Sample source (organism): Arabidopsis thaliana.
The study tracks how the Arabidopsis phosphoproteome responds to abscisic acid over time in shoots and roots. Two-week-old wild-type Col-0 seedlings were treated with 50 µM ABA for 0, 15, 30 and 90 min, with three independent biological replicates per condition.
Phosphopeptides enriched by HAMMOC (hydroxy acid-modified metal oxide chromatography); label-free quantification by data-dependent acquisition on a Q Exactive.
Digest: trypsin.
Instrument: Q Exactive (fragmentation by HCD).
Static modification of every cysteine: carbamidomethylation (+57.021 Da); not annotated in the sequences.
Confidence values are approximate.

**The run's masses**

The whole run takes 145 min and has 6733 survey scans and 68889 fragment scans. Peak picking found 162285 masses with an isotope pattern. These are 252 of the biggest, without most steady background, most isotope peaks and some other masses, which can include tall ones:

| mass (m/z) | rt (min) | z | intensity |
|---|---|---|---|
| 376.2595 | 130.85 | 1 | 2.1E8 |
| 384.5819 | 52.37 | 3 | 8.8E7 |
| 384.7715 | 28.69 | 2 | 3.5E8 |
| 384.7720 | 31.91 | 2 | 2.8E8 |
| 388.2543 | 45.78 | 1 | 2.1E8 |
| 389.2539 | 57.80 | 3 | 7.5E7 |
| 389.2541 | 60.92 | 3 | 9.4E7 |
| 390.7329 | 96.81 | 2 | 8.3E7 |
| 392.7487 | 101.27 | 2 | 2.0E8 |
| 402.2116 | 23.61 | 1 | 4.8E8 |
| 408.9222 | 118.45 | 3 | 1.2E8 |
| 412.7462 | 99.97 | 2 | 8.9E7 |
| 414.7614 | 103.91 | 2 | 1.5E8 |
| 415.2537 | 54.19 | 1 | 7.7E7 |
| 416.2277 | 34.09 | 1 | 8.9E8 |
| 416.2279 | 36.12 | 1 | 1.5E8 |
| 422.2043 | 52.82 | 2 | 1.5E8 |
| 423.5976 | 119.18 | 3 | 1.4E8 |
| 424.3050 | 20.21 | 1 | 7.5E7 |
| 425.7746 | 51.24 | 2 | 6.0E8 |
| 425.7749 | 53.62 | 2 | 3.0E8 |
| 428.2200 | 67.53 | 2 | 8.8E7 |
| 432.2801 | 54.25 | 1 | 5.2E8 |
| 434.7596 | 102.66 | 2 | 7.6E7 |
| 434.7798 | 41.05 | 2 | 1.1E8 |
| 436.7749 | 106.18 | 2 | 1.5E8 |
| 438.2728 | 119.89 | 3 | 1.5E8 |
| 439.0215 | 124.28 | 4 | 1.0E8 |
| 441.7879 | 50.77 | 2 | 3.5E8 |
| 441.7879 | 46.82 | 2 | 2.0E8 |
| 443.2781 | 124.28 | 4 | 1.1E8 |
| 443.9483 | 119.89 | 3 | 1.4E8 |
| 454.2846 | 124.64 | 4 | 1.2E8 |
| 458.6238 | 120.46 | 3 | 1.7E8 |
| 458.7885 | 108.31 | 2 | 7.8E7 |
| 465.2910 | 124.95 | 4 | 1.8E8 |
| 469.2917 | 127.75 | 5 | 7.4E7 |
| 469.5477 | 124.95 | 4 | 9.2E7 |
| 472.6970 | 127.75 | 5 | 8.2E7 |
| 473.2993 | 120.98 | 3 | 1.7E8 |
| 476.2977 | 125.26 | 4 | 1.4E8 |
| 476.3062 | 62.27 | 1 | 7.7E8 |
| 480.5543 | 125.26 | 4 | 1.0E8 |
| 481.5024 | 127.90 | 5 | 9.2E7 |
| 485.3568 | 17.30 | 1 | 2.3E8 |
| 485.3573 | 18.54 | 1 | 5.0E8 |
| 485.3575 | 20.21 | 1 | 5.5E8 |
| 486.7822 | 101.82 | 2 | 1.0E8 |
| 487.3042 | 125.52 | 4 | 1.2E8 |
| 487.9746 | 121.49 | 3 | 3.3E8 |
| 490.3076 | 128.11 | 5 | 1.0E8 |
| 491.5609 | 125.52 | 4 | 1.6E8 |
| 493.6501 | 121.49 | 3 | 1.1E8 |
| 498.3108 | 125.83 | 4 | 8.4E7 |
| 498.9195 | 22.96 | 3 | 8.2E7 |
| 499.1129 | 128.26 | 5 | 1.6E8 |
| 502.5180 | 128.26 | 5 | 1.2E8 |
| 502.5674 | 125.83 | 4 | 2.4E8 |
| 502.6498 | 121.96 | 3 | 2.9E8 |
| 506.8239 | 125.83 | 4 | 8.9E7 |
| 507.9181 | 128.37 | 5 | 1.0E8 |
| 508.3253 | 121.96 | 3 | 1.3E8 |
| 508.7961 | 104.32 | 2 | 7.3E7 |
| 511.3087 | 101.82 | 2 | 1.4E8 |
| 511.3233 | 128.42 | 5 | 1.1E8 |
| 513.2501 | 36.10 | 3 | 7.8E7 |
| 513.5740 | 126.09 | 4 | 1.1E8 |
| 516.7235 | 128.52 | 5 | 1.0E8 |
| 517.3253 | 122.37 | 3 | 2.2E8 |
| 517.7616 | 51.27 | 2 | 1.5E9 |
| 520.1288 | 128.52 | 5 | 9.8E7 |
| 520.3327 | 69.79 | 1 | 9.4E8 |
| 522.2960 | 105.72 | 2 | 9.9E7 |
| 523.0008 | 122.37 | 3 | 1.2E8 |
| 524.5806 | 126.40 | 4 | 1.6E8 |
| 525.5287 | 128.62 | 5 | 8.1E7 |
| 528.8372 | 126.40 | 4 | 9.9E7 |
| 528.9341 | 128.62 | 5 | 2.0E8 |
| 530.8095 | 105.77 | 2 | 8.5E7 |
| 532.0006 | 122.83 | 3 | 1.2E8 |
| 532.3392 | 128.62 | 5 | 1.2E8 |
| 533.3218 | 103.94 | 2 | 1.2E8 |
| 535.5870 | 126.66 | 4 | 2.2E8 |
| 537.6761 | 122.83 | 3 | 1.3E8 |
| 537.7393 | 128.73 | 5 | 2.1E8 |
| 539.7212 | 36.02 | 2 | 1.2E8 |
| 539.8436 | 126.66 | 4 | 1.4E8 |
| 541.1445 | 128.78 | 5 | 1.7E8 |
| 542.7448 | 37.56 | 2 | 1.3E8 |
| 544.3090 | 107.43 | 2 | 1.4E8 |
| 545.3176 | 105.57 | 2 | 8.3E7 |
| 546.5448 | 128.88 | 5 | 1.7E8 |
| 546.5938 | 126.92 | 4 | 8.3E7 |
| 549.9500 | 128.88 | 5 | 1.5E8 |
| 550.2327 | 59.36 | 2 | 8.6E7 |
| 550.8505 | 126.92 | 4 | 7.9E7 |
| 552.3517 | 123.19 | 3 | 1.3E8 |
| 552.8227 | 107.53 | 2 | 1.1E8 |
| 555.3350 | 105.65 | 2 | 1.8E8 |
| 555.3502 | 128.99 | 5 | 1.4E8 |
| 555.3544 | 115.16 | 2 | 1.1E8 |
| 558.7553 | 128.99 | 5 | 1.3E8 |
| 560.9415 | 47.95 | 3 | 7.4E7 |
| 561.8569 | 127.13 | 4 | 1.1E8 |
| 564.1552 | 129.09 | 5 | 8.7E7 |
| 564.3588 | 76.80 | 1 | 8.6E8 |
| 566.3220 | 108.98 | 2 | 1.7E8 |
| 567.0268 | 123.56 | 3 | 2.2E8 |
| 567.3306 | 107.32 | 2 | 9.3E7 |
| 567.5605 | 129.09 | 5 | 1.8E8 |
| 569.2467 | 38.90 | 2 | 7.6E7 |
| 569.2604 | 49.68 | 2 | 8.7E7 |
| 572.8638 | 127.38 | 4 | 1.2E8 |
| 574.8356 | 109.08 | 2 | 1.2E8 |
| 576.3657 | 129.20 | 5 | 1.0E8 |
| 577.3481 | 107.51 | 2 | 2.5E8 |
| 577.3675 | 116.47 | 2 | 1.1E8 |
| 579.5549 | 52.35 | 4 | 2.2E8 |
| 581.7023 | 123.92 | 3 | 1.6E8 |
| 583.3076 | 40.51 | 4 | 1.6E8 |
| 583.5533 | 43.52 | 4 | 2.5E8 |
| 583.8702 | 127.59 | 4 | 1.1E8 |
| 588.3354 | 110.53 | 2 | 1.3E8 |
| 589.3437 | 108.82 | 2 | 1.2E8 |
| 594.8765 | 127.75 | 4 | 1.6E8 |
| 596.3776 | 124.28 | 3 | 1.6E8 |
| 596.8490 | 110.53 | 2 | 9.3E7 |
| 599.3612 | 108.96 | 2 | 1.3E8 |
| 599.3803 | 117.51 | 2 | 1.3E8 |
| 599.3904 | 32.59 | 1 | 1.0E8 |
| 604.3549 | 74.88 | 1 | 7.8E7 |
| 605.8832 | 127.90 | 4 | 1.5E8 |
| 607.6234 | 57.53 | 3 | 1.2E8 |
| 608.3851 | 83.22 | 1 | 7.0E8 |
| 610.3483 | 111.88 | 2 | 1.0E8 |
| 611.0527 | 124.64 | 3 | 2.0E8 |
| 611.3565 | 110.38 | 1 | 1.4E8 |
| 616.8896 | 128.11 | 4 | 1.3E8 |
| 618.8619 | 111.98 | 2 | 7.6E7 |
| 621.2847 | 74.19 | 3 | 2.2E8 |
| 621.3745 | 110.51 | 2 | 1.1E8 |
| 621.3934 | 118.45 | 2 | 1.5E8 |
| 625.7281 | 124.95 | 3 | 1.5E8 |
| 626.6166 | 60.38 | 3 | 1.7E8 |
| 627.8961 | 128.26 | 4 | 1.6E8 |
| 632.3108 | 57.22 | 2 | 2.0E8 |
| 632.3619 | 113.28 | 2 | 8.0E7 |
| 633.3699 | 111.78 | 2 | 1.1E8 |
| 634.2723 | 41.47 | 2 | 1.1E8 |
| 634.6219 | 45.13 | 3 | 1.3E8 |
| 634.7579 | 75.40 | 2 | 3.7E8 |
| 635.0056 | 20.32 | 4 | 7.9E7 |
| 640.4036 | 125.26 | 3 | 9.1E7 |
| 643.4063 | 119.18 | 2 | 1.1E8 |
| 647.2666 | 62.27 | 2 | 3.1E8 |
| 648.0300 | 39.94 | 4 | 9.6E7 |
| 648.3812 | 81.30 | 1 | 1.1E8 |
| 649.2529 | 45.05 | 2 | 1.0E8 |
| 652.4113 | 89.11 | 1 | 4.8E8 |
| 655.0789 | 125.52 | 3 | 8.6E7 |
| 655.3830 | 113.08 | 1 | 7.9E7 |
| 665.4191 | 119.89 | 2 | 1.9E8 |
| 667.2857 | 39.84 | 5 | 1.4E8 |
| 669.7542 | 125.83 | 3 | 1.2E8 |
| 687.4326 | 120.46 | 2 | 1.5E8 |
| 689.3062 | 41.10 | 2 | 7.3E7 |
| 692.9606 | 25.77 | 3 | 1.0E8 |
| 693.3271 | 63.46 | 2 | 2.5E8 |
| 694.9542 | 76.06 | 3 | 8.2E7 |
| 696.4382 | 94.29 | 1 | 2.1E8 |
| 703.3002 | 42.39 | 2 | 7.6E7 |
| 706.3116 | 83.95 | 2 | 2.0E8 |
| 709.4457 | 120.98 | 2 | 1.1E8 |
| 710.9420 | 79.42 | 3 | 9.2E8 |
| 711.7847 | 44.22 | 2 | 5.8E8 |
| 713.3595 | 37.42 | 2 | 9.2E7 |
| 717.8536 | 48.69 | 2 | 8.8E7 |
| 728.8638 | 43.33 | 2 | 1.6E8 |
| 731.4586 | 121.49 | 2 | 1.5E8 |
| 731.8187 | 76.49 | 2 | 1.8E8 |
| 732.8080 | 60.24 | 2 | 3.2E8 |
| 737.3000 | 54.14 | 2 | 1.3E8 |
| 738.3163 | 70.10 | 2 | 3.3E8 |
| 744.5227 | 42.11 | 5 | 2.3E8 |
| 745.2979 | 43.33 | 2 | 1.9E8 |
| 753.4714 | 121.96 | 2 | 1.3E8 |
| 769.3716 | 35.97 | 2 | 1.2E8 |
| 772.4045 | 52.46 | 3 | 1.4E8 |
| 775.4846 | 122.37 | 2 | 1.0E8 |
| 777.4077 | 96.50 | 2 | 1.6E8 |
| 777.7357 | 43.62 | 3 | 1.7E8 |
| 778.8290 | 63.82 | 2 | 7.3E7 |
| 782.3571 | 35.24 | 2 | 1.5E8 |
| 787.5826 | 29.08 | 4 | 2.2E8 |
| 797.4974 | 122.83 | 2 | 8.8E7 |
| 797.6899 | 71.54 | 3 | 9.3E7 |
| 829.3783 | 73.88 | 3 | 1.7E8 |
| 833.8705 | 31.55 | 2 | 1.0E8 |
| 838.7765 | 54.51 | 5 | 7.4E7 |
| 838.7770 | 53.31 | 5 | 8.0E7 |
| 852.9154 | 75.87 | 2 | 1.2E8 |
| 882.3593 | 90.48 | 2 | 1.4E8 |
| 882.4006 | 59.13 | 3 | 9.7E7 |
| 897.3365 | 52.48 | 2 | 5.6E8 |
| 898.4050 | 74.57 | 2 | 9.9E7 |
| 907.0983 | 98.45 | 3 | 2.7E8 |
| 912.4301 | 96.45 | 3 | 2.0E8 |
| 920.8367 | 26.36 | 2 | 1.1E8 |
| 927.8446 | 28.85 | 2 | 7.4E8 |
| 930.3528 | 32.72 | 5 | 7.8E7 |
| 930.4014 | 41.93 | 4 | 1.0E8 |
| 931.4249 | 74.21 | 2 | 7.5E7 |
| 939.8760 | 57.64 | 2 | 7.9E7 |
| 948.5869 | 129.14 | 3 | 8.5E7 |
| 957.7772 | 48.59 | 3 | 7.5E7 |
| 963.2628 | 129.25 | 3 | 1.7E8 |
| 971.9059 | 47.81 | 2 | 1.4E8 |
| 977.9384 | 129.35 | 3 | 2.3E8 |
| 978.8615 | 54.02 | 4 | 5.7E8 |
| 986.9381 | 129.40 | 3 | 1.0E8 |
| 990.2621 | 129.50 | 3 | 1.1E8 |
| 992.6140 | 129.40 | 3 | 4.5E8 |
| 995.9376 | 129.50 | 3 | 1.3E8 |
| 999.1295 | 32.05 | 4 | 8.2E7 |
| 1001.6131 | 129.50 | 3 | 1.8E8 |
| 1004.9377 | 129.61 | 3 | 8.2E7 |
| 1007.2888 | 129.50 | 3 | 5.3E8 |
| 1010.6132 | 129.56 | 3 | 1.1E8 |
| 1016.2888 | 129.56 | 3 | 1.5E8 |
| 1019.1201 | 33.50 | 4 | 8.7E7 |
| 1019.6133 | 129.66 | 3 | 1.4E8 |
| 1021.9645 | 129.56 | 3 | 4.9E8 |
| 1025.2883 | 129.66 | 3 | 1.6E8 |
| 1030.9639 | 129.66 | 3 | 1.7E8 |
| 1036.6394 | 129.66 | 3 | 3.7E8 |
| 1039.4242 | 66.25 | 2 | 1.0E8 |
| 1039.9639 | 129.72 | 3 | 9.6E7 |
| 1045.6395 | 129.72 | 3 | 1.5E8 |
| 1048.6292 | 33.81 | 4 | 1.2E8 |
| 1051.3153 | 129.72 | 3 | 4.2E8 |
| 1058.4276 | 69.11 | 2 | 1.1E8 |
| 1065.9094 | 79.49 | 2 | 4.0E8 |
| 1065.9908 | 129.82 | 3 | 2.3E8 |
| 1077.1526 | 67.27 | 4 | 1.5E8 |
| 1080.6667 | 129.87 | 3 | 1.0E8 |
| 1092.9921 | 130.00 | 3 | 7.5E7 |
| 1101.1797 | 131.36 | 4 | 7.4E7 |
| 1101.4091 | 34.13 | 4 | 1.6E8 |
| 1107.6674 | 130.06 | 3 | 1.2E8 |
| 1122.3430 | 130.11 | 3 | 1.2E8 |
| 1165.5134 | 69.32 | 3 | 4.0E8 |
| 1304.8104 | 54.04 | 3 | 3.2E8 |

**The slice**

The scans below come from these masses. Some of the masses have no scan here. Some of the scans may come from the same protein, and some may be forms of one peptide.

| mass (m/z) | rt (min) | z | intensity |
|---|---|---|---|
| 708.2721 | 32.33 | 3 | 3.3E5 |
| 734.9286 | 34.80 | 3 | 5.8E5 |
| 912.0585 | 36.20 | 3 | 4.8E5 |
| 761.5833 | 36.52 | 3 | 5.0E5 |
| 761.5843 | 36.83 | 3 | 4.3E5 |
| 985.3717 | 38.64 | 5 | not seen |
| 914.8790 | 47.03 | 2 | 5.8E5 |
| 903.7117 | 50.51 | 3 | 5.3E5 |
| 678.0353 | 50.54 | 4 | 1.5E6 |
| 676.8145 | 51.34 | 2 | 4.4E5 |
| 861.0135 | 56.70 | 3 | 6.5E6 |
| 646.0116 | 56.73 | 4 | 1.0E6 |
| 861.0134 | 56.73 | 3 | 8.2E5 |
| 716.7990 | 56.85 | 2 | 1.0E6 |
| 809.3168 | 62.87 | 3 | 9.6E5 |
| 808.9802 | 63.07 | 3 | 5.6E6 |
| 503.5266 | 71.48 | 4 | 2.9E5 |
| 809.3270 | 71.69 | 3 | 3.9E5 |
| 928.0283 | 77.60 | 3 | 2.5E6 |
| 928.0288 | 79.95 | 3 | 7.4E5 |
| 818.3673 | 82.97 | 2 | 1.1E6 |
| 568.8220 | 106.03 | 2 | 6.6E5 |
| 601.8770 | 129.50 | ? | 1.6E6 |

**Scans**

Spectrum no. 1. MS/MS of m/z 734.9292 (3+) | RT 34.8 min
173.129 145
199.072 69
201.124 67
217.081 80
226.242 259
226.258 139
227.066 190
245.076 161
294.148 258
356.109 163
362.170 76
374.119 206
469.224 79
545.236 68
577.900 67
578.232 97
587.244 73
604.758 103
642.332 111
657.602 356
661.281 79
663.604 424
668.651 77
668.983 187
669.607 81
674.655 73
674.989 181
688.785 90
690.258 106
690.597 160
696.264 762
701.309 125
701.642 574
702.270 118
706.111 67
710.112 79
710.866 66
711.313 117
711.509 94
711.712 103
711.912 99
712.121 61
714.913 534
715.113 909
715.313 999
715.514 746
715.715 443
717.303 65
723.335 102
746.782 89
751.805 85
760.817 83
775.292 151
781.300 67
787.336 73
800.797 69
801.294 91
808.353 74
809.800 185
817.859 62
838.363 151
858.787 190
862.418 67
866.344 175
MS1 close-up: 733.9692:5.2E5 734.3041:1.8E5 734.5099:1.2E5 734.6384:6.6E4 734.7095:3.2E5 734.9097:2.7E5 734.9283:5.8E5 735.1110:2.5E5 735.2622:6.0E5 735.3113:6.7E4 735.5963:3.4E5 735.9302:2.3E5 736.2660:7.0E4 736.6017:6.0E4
Proposed sequence: EDELS[Phospho]GGESS[Phospho]DVDADKDM[Oxidation]K
P(correct): 50%
Other possibilities: EDELS[Phospho]GGES[Phospho]SDVDADKDM[Oxidation]K, 45%
Localization is not certain.
What each peak is (best match): 294.148: y2; 723.335: y6; 362.170: y6++; 838.363: y7; 469.224: y8++; 746.782: y13++; 775.292: y14++; 858.787: y15++; 245.076: b2; 374.119: b3; 604.758: y11-H3PO4++; 809.800: y15-H3PO4++; 866.344: y16-H3PO4++; 227.066: b2-H2O; 356.109: b3-H2O; 217.081: a2; 702.270: precursor-H3PO4+++

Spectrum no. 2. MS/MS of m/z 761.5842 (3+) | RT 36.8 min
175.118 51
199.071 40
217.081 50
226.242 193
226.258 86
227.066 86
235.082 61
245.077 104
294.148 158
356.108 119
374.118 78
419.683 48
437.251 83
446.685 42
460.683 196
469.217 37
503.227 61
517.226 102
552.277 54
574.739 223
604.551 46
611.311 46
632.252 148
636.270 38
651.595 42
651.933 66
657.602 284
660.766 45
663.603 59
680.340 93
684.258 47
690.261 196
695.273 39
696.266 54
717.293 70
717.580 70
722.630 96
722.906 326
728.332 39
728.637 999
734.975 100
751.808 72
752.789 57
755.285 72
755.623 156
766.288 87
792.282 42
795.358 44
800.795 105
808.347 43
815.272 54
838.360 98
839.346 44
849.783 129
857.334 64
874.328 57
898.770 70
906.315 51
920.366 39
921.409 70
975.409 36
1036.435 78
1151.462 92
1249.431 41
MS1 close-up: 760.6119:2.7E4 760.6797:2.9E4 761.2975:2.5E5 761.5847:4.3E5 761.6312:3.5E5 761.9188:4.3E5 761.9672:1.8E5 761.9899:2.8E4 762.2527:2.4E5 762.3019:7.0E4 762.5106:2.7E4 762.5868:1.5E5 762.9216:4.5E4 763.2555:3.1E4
Proposed sequence: EDELS[Phospho]GGES[Phospho]S[Phospho]DVDADKDM[Oxidation]K
P(correct): 90%
What each peak is: 294.148: y2; 838.360: y7; 419.683: y7++; 469.217: y8++; 815.272: y14++; 898.770: y15++; 245.077: b2; 374.118: b3; 766.288: y14-H3PO4++; 849.783: y15-H3PO4++; 906.315: y16-H3PO4++; 227.066: b2-H2O; 356.108: b3-H2O; 217.081: a2

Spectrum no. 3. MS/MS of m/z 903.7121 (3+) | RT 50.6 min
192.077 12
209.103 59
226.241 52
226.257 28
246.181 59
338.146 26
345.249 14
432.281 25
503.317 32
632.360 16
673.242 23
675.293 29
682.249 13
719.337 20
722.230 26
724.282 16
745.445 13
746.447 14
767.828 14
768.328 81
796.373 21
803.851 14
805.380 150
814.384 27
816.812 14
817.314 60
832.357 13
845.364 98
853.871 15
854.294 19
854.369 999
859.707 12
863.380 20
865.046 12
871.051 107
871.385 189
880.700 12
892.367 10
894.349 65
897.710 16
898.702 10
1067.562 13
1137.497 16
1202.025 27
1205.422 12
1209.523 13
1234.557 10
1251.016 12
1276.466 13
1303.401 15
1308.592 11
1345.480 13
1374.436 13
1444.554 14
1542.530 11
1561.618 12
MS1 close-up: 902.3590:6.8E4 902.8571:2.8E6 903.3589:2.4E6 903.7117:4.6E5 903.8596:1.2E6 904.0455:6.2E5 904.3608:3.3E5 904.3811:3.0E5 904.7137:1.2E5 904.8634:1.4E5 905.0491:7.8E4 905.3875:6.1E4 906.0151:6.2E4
Proposed sequence: AHEGEDEGAGLS[Phospho]ELEEEDDDAKRK
P(correct): 60%
What each peak is: 1234.557: y10; 1251.016: y22++; 209.103: b2; 338.146: b3; 1137.497: y21-H3PO4++; 1202.025: y22-H3PO4++; 871.051: precursor-H3PO4+++; 897.710: precursor-H2O+++; 871.385: precursor-H3PO4+++ isotope

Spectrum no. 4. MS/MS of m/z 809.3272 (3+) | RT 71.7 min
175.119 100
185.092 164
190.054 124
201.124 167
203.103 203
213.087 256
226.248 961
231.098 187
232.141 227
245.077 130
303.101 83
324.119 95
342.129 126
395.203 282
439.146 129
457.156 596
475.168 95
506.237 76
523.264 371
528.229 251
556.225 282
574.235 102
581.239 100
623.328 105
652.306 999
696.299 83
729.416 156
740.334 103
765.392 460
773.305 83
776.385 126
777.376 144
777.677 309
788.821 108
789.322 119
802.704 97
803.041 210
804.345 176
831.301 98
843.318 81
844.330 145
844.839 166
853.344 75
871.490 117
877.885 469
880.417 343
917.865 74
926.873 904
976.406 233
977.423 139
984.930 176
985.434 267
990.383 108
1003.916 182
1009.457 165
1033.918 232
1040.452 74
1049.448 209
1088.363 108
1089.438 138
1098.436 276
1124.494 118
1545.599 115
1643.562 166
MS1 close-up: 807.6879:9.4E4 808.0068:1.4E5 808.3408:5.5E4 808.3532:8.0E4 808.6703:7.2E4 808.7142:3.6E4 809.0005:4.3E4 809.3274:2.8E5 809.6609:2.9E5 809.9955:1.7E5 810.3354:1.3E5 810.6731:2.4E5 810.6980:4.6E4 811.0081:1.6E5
Proposed sequence: ETEDVFERS[Phospho]EDEDIEQYGR
P(correct): 99%
What each peak is: 175.119: y1; 232.141: y2; 395.203: y3; 523.264: y4; 652.306: y5; 765.392: y6; 880.417: y7; 1009.457: y8; 1124.494: y9; 788.821: y12++; 853.344: y13++; 926.873: y14++; 976.406: y15++; 1033.918: y16++; 1098.436: y17++; 231.098: b2; 475.168: b4; 574.235: b5; 831.301: b13++; 506.237: y4-NH3; 804.345: y13-H3PO4++; 844.330: y13-H2O++; 877.885: y14-H3PO4++; 917.865: y14-H2O++; 984.930: y16-H3PO4++; 1049.448: y17-H3PO4++; 1089.438: y17-H2O++; 213.087: b2-H2O; 342.129: b3-H2O; 457.156: b4-H2O; 556.225: b5-H2O; 1643.562: b13-H2O; 203.103: a2; 245.077: ED internal; 789.322: y12++ isotope; 844.839: y13-H2O++ isotope; 985.434: y16-H3PO4++ isotope

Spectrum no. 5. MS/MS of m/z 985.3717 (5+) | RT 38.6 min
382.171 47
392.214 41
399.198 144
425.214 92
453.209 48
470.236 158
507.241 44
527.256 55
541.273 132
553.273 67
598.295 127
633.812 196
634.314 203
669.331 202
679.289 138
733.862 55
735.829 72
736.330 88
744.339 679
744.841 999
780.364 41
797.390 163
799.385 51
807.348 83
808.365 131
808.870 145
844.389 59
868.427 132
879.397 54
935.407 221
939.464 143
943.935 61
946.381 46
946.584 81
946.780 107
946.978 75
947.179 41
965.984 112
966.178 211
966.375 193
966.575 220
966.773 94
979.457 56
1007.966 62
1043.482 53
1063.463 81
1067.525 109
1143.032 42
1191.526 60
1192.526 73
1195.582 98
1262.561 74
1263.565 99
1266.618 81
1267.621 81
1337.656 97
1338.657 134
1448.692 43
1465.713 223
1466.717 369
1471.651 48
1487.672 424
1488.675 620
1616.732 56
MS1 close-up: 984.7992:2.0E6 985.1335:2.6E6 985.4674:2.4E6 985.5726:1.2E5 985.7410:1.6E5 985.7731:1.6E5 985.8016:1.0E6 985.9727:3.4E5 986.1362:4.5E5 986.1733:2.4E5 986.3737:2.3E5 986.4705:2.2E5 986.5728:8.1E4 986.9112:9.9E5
Proposed sequence: no reliable match

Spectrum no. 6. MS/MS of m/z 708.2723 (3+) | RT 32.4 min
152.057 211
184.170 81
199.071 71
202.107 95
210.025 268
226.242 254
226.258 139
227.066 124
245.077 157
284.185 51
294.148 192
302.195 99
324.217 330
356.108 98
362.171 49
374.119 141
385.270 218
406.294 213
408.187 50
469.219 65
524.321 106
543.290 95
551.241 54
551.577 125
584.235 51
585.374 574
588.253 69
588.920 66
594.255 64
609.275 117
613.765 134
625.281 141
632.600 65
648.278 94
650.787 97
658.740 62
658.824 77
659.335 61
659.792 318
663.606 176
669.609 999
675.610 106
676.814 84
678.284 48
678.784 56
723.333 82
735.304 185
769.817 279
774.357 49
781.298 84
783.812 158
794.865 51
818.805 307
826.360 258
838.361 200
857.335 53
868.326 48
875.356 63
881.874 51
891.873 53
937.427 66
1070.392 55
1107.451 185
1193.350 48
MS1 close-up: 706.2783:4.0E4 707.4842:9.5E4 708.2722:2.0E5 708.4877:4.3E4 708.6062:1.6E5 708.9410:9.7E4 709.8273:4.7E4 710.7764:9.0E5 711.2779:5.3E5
Against scan 2, the neutral mass is about 159.94 Da lighter. Recurring here: that scan's b2, b3, y2, y7 and y8++. Moved by the same mass, divided by the ion's charge: that scan's y14++ to 735.304, y15++ to 818.805.
Proposed sequence: EDELS[Phospho]GGESSDVDADKDM[Oxidation]K
P(correct): 95%
What each peak is: 294.148: y2; 723.333: y6; 362.171: y6++; 838.361: y7; 937.427: y8; 469.219: y8++; 613.765: y11++; 678.284: y12++; 735.304: y14++; 818.805: y15++; 875.356: y16++; 245.077: b2; 374.119: b3; 659.335: y6-CH4SO; 774.357: y7-CH4SO; 769.817: y15-H3PO4++; 826.360: y16-H3PO4++; 227.066: b2-H2O; 356.108: b3-H2O; 675.610: precursor-H3PO4+++; 678.784: y12++ isotope

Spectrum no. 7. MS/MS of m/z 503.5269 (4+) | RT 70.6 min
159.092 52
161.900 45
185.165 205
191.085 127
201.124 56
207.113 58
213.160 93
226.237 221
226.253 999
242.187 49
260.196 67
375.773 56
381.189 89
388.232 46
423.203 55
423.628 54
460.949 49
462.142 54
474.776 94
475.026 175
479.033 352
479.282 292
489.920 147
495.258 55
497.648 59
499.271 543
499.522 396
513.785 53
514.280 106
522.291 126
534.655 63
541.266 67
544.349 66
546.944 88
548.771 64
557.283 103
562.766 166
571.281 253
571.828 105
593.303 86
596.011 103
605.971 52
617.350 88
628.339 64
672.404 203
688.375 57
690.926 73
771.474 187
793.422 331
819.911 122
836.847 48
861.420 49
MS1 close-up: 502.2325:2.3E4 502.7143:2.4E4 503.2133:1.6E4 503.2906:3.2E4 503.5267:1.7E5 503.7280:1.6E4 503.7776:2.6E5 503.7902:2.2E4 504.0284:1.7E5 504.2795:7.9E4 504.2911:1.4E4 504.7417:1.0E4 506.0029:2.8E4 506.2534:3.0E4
Proposed sequence: KNS[Phospho]LRVPEHVVQNGIIK
P(correct): 99%
What each peak is: 260.196: y2; 544.349: y5; 672.404: y6; 771.474: y7; 617.350: y11++; 534.655: y14+++; 628.339: y16+++; 571.281: b9++; 381.189: b9+++; 489.920: b12+++; 819.911: b14++; 546.944: b14+++; 242.187: y2-H2O; 522.291: b9-H3PO4++; 562.766: b9-NH3++; 571.828: b10-H3PO4++; 479.033: precursor-H3PO4++++; 499.271: precursor-NH3++++; 479.282: precursor-H3PO4++++ isotope; 499.522: precursor-NH3++++ isotope

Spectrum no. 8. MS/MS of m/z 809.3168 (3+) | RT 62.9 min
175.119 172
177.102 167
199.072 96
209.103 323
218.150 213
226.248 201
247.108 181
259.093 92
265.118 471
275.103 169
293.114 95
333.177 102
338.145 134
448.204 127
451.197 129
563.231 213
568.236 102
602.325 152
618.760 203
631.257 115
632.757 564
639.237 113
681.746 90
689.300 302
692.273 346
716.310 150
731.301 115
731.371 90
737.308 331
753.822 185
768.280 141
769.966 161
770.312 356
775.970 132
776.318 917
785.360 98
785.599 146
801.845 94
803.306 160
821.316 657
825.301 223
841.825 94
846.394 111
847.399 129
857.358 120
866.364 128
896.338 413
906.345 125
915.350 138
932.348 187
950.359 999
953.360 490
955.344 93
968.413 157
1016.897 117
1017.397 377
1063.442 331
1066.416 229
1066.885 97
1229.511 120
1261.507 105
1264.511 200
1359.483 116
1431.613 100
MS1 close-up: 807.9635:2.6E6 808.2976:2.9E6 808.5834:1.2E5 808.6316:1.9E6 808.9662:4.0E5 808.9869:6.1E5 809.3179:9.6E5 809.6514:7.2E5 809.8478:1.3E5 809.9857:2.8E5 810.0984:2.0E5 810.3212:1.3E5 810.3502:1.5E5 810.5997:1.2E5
Proposed sequence: AHEGEDEGAGLS[Phospho]ELEEEDDDAK at M+1
P(correct): 99%
What each peak is: 218.150: y2; 333.177: y3; 448.204: y4; 563.231: y5; 692.273: y6; 821.316: y7; 950.359: y8; 1063.442: y9; 1359.483: y11; 209.103: b2; 338.145: b3; 639.237: b6; 768.280: b7; 825.301: b8; 896.338: b9; 953.360: b10; 681.746: b13++; 932.348: y8-H2O; 1261.507: y11-H3PO4; 631.257: y11-H3PO4++; 1431.613: y13-H3PO4; 716.310: y13-H3PO4++; 568.236: b12-H3PO4++; 1264.511: b13-H3PO4; 632.757: b13-H3PO4++; 689.300: b14-H3PO4++; 753.822: b15-H3PO4++; 776.318: precursor-H3PO4+++; 803.306: precursor-NH3+++; 259.093: EE internal

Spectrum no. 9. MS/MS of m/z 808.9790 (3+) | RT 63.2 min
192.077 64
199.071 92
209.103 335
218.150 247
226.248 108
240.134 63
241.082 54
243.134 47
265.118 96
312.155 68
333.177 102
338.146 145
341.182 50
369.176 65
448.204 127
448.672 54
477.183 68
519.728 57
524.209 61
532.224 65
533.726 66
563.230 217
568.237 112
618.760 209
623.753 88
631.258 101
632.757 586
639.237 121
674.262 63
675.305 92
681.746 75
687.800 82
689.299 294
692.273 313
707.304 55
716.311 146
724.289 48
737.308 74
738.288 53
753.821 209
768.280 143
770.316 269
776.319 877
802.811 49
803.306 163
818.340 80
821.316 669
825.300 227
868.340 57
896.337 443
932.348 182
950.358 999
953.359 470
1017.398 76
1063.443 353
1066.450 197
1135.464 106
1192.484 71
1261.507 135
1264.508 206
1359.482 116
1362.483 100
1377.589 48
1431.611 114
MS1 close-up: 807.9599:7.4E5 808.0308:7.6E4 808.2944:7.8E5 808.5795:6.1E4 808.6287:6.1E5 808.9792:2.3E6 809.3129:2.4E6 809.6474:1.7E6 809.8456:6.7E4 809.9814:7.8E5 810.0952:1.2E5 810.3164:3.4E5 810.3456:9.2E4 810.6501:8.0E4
Proposed sequence: AHEGEDEGAGLS[Phospho]ELEEEDDDAK
P(correct): 99%
What each peak is: 218.150: y2; 333.177: y3; 448.204: y4; 563.230: y5; 692.273: y6; 821.316: y7; 950.358: y8; 1063.443: y9; 532.224: y9++; 1192.484: y10; 1359.482: y11; 209.103: b2; 338.146: b3; 524.209: b5; 639.237: b6; 768.280: b7; 825.300: b8; 896.337: b9; 448.672: b9++; 953.359: b10; 477.183: b10++; 1066.450: b11; 533.726: b11++; 1362.483: b13; 681.746: b13++; 738.288: b14++; 802.811: b15++; 674.262: y6-H2O; 932.348: y8-H2O; 1261.507: y11-H3PO4; 631.258: y11-H3PO4++; 687.800: y12-H3PO4++; 1431.611: y13-H3PO4; 716.311: y13-H3PO4++; 1135.464: b12-H3PO4; 568.237: b12-H3PO4++; 1264.508: b13-H3PO4; 632.757: b13-H3PO4++; 1377.589: b14-H3PO4; 689.299: b14-H3PO4++; 753.821: b15-H3PO4++; 818.340: b16-H3PO4++; 868.340: a9; 776.319: precursor-H3PO4+++; 803.306: precursor-NH3+++; 243.134: EL internal

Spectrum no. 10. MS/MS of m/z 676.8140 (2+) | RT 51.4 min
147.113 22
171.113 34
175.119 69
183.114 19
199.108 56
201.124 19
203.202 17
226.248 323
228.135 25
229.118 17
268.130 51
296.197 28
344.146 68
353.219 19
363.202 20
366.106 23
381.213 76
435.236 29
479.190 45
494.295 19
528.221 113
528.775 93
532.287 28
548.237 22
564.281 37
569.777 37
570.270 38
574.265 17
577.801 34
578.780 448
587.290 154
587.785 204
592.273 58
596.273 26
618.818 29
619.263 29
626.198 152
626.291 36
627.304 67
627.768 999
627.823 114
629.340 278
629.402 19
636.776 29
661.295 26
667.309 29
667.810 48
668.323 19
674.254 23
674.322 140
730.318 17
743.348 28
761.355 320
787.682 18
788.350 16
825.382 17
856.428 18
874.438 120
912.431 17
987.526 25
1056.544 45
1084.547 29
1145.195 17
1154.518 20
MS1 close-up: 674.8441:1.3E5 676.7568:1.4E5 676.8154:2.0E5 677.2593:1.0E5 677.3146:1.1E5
Proposed sequence: TPS[Phospho]LLSSPGNSGR
P(correct): 99%
What each peak is: 175.119: y1; 587.290: y6; 674.322: y7; 761.355: y8; 874.438: y9; 987.526: y10; 1154.518: y11; 626.291: y12++; 199.108: b2; 366.106: b3; 479.190: b4; 592.273: b5; 743.348: y8-H2O; 856.428: y9-H2O; 1056.544: y11-H3PO4; 528.775: y11-H3PO4++; 268.130: b3-H3PO4; 381.213: b4-H3PO4; 494.295: b5-H3PO4; 574.265: b5-H2O; 661.295: b6-H2O; 171.113: a2; 564.281: a5; 627.823: precursor-H3PO4++; 667.810: precursor-H2O++

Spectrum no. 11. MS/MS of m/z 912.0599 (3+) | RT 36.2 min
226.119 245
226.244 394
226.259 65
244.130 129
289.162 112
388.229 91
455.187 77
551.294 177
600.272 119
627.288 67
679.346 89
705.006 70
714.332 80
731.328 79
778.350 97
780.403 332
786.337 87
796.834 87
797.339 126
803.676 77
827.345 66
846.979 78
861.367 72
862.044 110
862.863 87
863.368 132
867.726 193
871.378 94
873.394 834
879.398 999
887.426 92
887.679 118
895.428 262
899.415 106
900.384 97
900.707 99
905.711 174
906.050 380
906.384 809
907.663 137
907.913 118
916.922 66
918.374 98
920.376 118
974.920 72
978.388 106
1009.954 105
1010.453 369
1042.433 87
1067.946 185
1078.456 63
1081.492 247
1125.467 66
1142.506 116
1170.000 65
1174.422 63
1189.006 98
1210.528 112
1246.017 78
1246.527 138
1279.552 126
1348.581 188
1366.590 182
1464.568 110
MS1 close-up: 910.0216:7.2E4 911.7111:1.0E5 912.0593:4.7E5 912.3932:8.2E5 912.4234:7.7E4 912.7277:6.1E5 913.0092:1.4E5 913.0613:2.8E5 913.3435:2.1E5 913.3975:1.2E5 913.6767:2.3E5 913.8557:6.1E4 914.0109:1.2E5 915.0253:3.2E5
Proposed sequence: DKNNQGELNEKSS[Phospho]EADDTQYVNR
P(correct): 75%
Other possibilities: DKNNQGELNEKS[Phospho]SEADDTQYVNR, 20%
Localization is not certain.
What each peak is (best match): 289.162: y2; 388.229: y3; 551.294: y4; 679.346: y5; 780.403: y6; 895.428: y7; 1010.453: y8; 1081.492: y9; 1210.528: y10; 1464.568: y12; 796.834: y13++; 861.367: y14++; 918.374: y15++; 974.920: y16++; 1067.946: y18++; 1189.006: y20++; 1246.017: y21++; 244.130: b2; 600.272: b5; 786.337: b7; 899.415: b8; 1142.506: b10; 827.345: b14++; 862.863: b15++; 920.376: b16++; 1279.552: y11-H3PO4; 1366.590: y12-H3PO4; 226.119: b2-H2O; 455.187: b4-NH3; 1125.467: b10-NH3; 627.288: b11-NH3++; 778.350: b14-H3PO4++; 871.378: b16-H3PO4++; 879.398: precursor-H3PO4+++; 906.050: precursor-H2O+++; 906.384: precursor-NH3+++; 797.339: y13++ isotope; 863.368: b15++ isotope; 1246.527: y21++ isotope

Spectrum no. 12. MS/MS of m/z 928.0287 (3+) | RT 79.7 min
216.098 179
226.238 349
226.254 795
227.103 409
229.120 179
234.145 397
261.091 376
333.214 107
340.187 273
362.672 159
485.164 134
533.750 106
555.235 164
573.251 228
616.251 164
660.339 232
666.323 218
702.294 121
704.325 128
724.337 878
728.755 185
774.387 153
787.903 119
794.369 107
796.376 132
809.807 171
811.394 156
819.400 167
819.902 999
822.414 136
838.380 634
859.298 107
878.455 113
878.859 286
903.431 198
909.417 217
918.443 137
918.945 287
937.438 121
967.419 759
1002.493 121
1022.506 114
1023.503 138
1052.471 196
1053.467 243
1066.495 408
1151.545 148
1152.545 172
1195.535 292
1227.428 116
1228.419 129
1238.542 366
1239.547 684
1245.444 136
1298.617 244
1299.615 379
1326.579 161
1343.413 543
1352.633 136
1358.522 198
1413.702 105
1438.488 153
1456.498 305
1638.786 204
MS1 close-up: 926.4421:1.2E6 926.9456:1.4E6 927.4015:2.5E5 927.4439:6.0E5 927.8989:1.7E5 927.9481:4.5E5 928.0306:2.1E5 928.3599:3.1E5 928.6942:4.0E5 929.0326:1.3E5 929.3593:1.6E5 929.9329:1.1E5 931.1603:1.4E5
Proposed sequence: ETENVES[Phospho]EDDDIMEVENPM[Oxidation]M[Oxidation]VSK
P(correct): 98%
What each peak is: 234.145: y2; 333.214: y3; 724.337: y6; 362.672: y6++; 838.380: y7; 967.419: y8; 1066.495: y9; 533.750: y9++; 1195.535: y10; 1326.579: y11; 573.251: b5; 702.294: b6; 1343.413: b11; 1456.498: b12; 660.339: y6-CH4SO; 1002.493: y9-CH4SO; 1245.444: b11-H3PO4; 1358.522: b12-H3PO4; 1438.488: b12-H2O

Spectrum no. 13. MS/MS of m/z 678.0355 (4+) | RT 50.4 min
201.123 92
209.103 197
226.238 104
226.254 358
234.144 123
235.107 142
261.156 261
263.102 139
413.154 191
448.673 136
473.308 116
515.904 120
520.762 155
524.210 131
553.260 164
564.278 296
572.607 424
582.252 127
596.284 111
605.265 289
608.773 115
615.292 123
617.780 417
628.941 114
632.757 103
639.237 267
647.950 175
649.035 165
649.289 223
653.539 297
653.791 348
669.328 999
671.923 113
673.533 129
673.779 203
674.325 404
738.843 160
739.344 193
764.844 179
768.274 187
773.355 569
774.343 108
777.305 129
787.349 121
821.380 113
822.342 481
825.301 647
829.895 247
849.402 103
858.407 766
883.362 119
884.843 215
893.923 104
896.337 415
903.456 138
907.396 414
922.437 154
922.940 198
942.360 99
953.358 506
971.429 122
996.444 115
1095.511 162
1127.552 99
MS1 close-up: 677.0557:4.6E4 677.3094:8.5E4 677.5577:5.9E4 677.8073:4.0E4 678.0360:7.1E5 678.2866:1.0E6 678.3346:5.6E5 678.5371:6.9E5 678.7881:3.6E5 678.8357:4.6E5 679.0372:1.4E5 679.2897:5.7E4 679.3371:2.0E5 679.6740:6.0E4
Compared with scan 9, the neutral mass is about 284.20 Da heavier. Recurring here: scan 9's b2, b5, b6, b7, b8, b9, b9++ and b10. Moved by the same mass, divided by the ion's charge: that scan's y9++ to 674.325 (y11++ here).
Proposed sequence: AHEGEDEGAGLS[Phospho]ELEEEDDDAKRK
P(correct): 99%
What each peak is: 553.260: y9++; 617.780: y10++; 674.325: y11++; 738.843: y12++; 822.342: y13++; 907.396: y15++; 605.265: y15+++; 628.941: y16+++; 971.429: y17++; 647.950: y17+++; 209.103: b2; 524.210: b5; 639.237: b6; 768.274: b7; 825.301: b8; 413.154: b8++; 896.337: b9; 448.673: b9++; 953.358: b10; 608.773: y10-H2O++; 773.355: y13-H3PO4++; 829.895: y14-H3PO4++; 858.407: y15-H3PO4++; 893.923: y16-H3PO4++; 922.437: y17-H3PO4++; 632.757: b13-H3PO4++; 653.539: precursor-H3PO4++++; 673.533: precursor-H2O++++; 673.779: precursor-NH3++++; 653.791: precursor-H3PO4++++ isotope; 739.344: y12++ isotope; 922.940: y17-H3PO4++ isotope
Apparently also in the isolation window: EVSHEWDLVNK/2 at m/z 678.33, with 261.156: y2; 473.308: y4; 582.252: b5; 883.362: b7; 903.456: y7; 996.444: b8; 1095.511: b9; 1127.552: y9

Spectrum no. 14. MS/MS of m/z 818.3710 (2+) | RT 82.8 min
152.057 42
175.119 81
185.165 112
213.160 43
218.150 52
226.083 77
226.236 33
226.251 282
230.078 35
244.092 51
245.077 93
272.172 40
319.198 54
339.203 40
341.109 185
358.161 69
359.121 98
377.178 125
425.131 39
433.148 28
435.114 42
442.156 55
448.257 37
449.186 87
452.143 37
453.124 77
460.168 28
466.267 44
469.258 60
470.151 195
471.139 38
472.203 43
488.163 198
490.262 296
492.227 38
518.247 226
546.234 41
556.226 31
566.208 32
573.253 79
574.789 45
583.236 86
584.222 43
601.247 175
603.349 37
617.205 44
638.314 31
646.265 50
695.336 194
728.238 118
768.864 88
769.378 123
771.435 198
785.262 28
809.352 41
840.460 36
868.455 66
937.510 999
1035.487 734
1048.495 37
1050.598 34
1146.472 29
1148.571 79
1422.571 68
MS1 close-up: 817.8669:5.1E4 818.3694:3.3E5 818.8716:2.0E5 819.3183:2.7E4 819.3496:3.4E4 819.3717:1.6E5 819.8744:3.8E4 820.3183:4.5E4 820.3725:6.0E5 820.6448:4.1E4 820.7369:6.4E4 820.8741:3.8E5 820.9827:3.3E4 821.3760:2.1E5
Proposed sequence: ENDELPS[Phospho]PAIISDR
P(correct): 99%
What each peak is: 175.119: y1; 377.178: y3; 490.262: y4; 603.349: y5; 771.435: y7; 1035.487: y9; 518.247: y9++; 1148.571: y10; 574.789: y10++; 244.092: b2; 359.121: b3; 488.163: b4; 601.247: b5; 1146.472: b10; 840.460: y8-H3PO4; 937.510: y9-H3PO4; 469.258: y9-H3PO4++; 1050.598: y10-H3PO4; 226.083: b2-H2O; 341.109: b3-H2O; 470.151: b4-H2O; 471.139: b4-NH3; 583.236: b5-H2O; 584.222: b5-NH3; 1048.495: b10-H3PO4; 460.168: a4; 573.253: a5; 769.378: precursor-H3PO4++; 230.078: ND internal; 245.077: DE internal; 358.161: DEL internal; 433.148: PS[Phospho]PA internal; 472.203: NDEL internal; 546.234: PS[Phospho]PAI internal

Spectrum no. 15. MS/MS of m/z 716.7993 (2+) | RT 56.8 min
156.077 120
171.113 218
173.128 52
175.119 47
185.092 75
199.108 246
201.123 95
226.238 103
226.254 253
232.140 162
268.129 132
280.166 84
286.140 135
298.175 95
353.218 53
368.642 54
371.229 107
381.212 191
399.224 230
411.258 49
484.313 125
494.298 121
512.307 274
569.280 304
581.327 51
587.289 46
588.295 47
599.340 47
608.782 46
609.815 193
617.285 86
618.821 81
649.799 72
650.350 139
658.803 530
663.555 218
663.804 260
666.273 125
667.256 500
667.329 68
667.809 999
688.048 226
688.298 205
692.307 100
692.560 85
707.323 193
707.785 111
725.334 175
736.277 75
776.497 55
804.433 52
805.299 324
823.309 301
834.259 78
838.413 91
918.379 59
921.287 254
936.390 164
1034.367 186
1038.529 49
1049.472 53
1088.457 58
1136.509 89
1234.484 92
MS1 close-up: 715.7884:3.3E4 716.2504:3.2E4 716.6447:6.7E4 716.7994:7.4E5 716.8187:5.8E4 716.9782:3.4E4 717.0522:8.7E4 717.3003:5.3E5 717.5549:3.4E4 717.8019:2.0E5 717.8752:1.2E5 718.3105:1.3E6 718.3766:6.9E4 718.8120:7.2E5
Relative to scan 10, this peptide measures about 79.97 Da heavier. Recurring here: that scan's b2 and y1. Moved by the same mass, divided by the ion's charge: that scan's y6 to 667.256, y11 to 1234.484, y12++ to 666.273.
Proposed sequence: TPSLLSS[Phospho]PGNS[Phospho]GR
P(correct): 99%
What each peak is: 175.119: y1; 232.140: y2; 667.256: y6; 834.259: y7; 921.287: y8; 1034.367: y9; 1234.484: y11; 666.273: y12++; 199.108: b2; 286.140: b3; 399.224: b4; 512.307: b5; 599.340: b6; 569.280: y6-H3PO4; 736.277: y7-H3PO4; 368.642: y7-H3PO4++; 823.309: y8-H3PO4; 936.390: y9-H3PO4; 1049.472: y10-H3PO4; 1136.509: y11-H3PO4; 617.285: y12-H3PO4++; 268.129: b3-H2O; 381.212: b4-H2O; 494.298: b5-H2O; 581.327: b6-H2O; 171.113: a2; 371.229: a4; 484.313: a5; 667.809: precursor-H3PO4++; 707.785: precursor-H2O++; 173.128: SL-CO internal; 185.092: PS internal; 201.123: SL internal; 280.166: PSL-H2O internal; 298.175: PSL internal; 411.258: PSLL internal

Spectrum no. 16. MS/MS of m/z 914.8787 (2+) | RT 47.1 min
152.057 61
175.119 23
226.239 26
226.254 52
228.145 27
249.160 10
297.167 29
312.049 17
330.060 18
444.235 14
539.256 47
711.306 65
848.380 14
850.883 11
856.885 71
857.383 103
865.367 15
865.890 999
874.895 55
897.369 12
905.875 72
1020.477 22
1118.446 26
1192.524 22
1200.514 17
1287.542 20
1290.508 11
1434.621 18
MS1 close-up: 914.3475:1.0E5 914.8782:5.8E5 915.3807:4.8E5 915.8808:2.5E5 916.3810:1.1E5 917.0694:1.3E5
Proposed sequence: RAS[Phospho]FSSSLSDGDNSYR
P(correct): 90%
What each peak is: 175.119: y1; 539.256: y4; 711.306: y6; 1200.514: y11; 1287.542: y12; 1434.621: y13; 228.145: b2; 1118.446: b10; 1290.508: b12; 297.167: b3-H3PO4; 444.235: b4-H3PO4; 1020.477: b10-H3PO4; 1192.524: b12-H3PO4; 865.890: precursor-H3PO4++; 905.875: precursor-H2O++

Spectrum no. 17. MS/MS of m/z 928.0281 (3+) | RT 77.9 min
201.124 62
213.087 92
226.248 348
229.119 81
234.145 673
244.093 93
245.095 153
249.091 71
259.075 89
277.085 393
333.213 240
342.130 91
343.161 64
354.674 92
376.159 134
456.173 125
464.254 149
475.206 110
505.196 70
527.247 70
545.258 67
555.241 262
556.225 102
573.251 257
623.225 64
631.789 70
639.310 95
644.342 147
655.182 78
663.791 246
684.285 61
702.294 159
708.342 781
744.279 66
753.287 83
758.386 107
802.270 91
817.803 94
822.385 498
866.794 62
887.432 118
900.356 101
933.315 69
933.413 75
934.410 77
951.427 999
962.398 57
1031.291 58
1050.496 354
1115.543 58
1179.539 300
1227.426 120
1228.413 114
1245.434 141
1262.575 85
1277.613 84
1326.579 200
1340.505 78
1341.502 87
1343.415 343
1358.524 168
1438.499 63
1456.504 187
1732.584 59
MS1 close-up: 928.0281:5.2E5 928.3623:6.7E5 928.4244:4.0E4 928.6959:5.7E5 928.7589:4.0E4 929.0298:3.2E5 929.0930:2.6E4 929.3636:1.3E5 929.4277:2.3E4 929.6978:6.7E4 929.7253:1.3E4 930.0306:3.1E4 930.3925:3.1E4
The same precursor as scan 12, but 2 min earlier. A modification may sit on another residue here, which would move the fragments between the two sites. Recurring here: that scan's b5, b6, b11, b12, y2, y3 and y11.
Proposed sequence: ETENVES[Phospho]EDDDIM[Oxidation]EVENPM[Oxidation]MVSK
P(correct): 98%
What each peak is: 234.145: y2; 333.213: y3; 464.254: y4; 708.342: y6; 354.674: y6++; 822.385: y7; 951.427: y8; 1050.496: y9; 1179.539: y10; 1326.579: y11; 663.791: y11++; 573.251: b5; 702.294: b6; 1343.415: b11; 1456.504: b12; 1732.584: b14; 644.342: y6-CH4SO; 758.386: y7-CH4SO; 887.432: y8-CH4SO; 933.413: y8-H2O; 1115.543: y10-CH4SO; 1262.575: y11-CH4SO; 631.789: y11-CH4SO++; 213.087: b2-H2O; 342.130: b3-H2O; 456.173: b4-H2O; 555.241: b5-H2O; 556.225: b5-NH3; 684.285: b6-H2O; 900.356: b8-H3PO4; 1245.434: b11-H3PO4; 1358.524: b12-H3PO4; 1438.499: b12-H2O; 545.258: a5; 201.124: VE-CO internal; 229.119: VE internal; 244.093: EN internal; 245.095: PM[Oxidation] internal; 249.091: M[Oxidation]E-CO internal; 259.075: M[Oxidation]E-H2O internal; 277.085: M[Oxidation]E internal; 343.161: ENV internal; 475.206: PM[Oxidation]MV internal; 505.196: DIM[Oxidation]E internal; 934.410: y8-H2O isotope

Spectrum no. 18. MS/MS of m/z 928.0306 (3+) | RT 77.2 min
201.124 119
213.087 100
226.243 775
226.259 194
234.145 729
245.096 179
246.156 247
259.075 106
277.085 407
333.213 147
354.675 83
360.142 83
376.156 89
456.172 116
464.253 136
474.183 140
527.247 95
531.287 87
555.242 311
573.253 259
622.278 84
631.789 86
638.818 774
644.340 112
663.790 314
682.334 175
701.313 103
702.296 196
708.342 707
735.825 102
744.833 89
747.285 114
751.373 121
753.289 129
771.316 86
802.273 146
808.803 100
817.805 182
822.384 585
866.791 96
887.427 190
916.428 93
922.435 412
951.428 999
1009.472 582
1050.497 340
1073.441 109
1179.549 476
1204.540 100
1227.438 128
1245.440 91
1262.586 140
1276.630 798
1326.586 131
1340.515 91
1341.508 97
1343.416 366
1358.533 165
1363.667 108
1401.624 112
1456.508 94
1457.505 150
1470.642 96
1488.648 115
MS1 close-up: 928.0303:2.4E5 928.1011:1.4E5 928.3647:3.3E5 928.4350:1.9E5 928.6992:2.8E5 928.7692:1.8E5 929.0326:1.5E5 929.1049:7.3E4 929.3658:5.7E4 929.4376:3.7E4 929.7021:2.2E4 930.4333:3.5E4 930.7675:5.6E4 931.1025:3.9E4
The same precursor as scan 12, but 3 min earlier. A modification may sit on another residue here, which would move the fragments between the two sites. Recurring here: that scan's b5, b6, b11, b12, y2, y3 and y11.
Proposed sequence: ETENVES[Phospho]EDDDIM[Oxidation]EVENPM[Oxidation]MVSK
P(correct): 95%
What each peak is: 234.145: y2; 333.213: y3; 464.253: y4; 708.342: y6; 354.675: y6++; 822.384: y7; 951.428: y8; 1050.497: y9; 1179.549: y10; 1326.586: y11; 663.790: y11++; 360.142: b3; 474.183: b4; 573.253: b5; 702.296: b6; 1343.416: b11; 1456.508: b12; 644.340: y6-CH4SO; 887.427: y8-CH4SO; 631.789: y11-CH4SO++; 213.087: b2-H2O; 456.172: b4-H2O; 555.242: b5-H2O; 771.316: b7-H3PO4; 1245.440: b11-H3PO4; 1358.533: b12-H3PO4; 245.096: PM[Oxidation] internal; 259.075: M[Oxidation]E-H2O internal; 277.085: M[Oxidation]E internal; 376.156: DIM[Oxidation] internal; 1457.505: b12 isotope

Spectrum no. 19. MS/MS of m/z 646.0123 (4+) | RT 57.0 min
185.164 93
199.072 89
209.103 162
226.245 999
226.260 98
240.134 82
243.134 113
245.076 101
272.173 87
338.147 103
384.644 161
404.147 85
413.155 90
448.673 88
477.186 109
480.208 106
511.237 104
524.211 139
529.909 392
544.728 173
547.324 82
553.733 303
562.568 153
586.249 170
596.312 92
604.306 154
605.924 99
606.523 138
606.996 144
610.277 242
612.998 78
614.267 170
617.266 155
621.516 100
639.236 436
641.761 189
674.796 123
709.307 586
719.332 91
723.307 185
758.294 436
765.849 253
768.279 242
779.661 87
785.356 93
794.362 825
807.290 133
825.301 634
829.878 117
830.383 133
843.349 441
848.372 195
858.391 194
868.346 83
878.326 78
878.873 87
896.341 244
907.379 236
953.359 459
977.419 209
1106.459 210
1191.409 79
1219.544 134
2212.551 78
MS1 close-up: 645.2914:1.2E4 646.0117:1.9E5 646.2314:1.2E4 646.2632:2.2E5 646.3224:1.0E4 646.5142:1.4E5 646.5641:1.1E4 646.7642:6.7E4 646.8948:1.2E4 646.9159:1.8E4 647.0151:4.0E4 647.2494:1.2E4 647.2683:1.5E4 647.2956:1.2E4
Against scan 13, this peptide measures about 128.09 Da lighter. Shared peaks include scan 13's b5, b6, b7, b8, b8++, b9, b9++ and b10. Moved by the same mass, divided by the ion's charge: scan 13's y10++ to 553.733 (y9++ here), y11++ to 610.277 (y10++ here), y12++ to 674.796 (y11++ here), y13++ to 758.294 (y12++ here), y15++ to 843.349 (y14++ here).
Proposed sequence: AHEGEDEGAGLS[Phospho]ELEEEDDDAKR
P(correct): 99%
What each peak is: 604.306: y5; 719.332: y6; 848.372: y7; 977.419: y8; 1106.459: y9; 553.733: y9++; 1219.544: y10; 610.277: y10++; 674.796: y11++; 758.294: y12++; 843.349: y14++; 562.568: y14+++; 878.873: y15++; 586.249: y15+++; 907.379: y16++; 209.103: b2; 338.147: b3; 524.211: b5; 639.236: b6; 768.279: b7; 384.644: b7++; 825.301: b8; 413.155: b8++; 896.341: b9; 448.673: b9++; 953.359: b10; 477.186: b10++; 480.208: y8-H2O++; 544.728: y9-H2O++; 709.307: y12-H3PO4++; 765.849: y13-H3PO4++; 794.362: y14-H3PO4++; 829.878: y15-H3PO4++; 858.391: y16-H3PO4++; 807.290: b8-H2O; 404.147: b8-H2O++; 878.326: b9-H2O; 868.346: a9; 621.516: precursor-H3PO4++++; 641.761: precursor-NH3++++; 243.134: EL internal; 245.076: ED internal; 830.383: y15-H3PO4++ isotope

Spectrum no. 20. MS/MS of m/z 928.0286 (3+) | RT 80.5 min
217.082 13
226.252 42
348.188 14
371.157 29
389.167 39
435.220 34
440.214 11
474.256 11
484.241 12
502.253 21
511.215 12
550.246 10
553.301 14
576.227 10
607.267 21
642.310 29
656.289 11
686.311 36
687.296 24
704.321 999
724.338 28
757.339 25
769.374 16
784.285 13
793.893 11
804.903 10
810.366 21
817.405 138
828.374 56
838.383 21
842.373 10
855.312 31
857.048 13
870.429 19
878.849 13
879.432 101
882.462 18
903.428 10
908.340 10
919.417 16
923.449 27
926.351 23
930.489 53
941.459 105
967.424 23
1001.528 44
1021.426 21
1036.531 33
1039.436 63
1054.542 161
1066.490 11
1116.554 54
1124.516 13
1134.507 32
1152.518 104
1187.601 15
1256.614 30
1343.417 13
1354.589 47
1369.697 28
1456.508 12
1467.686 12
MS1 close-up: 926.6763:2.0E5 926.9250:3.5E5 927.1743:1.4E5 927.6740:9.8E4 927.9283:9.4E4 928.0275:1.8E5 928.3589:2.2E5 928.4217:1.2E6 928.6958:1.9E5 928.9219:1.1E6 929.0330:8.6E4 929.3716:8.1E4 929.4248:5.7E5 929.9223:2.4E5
Same precursor as scan 12. The peaks in common include that scan's b11, b12, y6, y7, y8 and y9.
Proposed sequence: ETENVES[Phospho]EDDDIMEVENPM[Oxidation]M[Oxidation]VSK
P(correct): 55%
Other possibilities: ET[Phospho]ENVESEDDDIMEVENPM[Oxidation]M[Oxidation]VSK, 35%
Localization is not certain.
What each peak is (best match): 724.338: y6; 838.383: y7; 967.424: y8; 1066.490: y9; 1343.417: b11; 1456.508: b12; 903.428: y8-CH4SO

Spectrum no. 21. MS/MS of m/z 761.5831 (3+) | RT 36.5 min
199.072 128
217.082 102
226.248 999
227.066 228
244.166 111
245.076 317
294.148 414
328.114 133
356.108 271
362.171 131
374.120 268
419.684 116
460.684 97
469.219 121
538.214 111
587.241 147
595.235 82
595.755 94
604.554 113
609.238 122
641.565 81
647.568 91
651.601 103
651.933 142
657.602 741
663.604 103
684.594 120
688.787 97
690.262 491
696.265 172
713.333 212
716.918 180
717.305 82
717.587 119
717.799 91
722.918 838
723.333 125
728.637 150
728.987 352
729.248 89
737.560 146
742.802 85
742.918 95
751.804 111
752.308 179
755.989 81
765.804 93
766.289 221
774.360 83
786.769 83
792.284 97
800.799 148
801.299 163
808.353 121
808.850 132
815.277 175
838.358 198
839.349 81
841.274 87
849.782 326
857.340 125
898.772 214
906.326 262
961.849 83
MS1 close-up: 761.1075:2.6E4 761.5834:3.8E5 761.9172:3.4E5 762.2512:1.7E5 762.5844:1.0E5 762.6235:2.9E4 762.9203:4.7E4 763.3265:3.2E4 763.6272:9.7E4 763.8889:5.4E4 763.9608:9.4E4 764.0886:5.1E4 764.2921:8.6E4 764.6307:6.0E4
Same precursor as scan 2 and at about the same time. Shared peaks include that scan's b2, b3, y2, y7, y7++, y8++, y14++ and y15++.
Proposed sequence: EDELS[Phospho]GGES[Phospho]S[Phospho]DVDADKDM[Oxidation]K
P(correct): 98%
What each peak is: 294.148: y2; 723.333: y6; 362.171: y6++; 838.358: y7; 419.684: y7++; 469.219: y8++; 786.769: y13++; 815.277: y14++; 898.772: y15++; 245.076: b2; 374.120: b3; 774.360: y7-CH4SO; 766.289: y14-H3PO4++; 849.782: y15-H3PO4++; 906.326: y16-H3PO4++; 227.066: b2-H2O; 356.108: b3-H2O; 217.082: a2

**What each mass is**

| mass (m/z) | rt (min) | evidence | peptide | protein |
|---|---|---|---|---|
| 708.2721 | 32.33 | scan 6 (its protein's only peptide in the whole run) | EDELS[Phospho]GGESSDVDADKDM[Oxidation]K | Pre-mRNA-splicing factor 18 (A0A7G2DN75) (rests on one peptide) |
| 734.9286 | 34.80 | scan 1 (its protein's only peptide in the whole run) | EDELS[Phospho]GGESS[Phospho]DVDADKDM[Oxidation]K (site uncertain) | Pre-mRNA-splicing factor 18 (A0A7G2DN75) (rests on one peptide) |
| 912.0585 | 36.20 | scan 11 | DKNNQGELNEKSS[Phospho]EADDTQYVNR (site uncertain) | JJJ1 |
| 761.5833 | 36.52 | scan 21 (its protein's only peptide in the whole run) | EDELS[Phospho]GGES[Phospho]S[Phospho]DVDADKDM[Oxidation]K | Pre-mRNA-splicing factor 18 (A0A7G2DN75) (rests on one peptide) |
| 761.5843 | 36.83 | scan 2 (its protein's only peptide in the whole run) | EDELS[Phospho]GGES[Phospho]S[Phospho]DVDADKDM[Oxidation]K | Pre-mRNA-splicing factor 18 (A0A7G2DN75) (rests on one peptide) |
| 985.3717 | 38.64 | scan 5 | unknown | - |
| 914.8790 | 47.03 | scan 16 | RAS[Phospho]FSSSLSDGDNSYR | hypothetical protein (A0A7G2E8V0) |
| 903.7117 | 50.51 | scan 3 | AHEGEDEGAGLS[Phospho]ELEEEDDDAKRK (uncertain) | JJJ1, if the peptide is right |
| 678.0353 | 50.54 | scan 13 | AHEGEDEGAGLS[Phospho]ELEEEDDDAKRK | JJJ1 |
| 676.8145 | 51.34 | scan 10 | TPS[Phospho]LLSSPGNSGR | hypothetical protein (A0A7G2E8V0) |
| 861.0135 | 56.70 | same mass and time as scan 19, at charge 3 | AHEGEDEGAGLS[Phospho]ELEEEDDDAKR | JJJ1 |
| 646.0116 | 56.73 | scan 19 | AHEGEDEGAGLS[Phospho]ELEEEDDDAKR | JJJ1 |
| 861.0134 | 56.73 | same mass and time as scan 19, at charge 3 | AHEGEDEGAGLS[Phospho]ELEEEDDDAKR | JJJ1 |
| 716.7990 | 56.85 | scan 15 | TPSLLSS[Phospho]PGNS[Phospho]GR | hypothetical protein (A0A7G2E8V0) |
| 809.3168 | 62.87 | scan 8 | AHEGEDEGAGLS[Phospho]ELEEEDDDAK at M+1 | JJJ1 |
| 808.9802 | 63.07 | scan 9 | AHEGEDEGAGLS[Phospho]ELEEEDDDAK | JJJ1 |
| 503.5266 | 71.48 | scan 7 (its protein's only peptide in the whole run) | KNS[Phospho]LRVPEHVVQNGIIK | UBP24 (rests on one peptide) |
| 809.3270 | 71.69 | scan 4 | ETEDVFERS[Phospho]EDEDIEQYGR | SAE2 |
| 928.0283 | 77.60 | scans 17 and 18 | ETENVES[Phospho]EDDDIM[Oxidation]EVENPM[Oxidation]MVSK | SAE2 |
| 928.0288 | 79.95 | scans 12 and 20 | ETENVES[Phospho]EDDDIMEVENPM[Oxidation]M[Oxidation]VSK | SAE2 |
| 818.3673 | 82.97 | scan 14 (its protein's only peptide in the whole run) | ENDELPS[Phospho]PAIISDR | SPHK1 (rests on one peptide) |
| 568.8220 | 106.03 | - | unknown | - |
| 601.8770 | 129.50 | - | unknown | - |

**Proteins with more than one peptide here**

- Scans 4, 12, 17, 18 and 20: 2 peptides of SUMO-activating enzyme subunit 2 (SAE2, Q9SJT1). These scans cover residues 215-233 and 672-694 of its 700 residues.
- Scans 8, 9, 11, 13 and 19: 4 peptides of DNAJ protein JJJ1 homolog (JJJ1, Q9C911). These scans cover residues 281-304 and 546-568 of its 630 residues. Scan 3 may belong here too.
- Scans 10, 15 and 16: 2 peptides of hypothetical protein (AT9943_LOCUS6872, A0A7G2E8V0). These scans cover residues 91-103 and 136-151 of its 482 residues.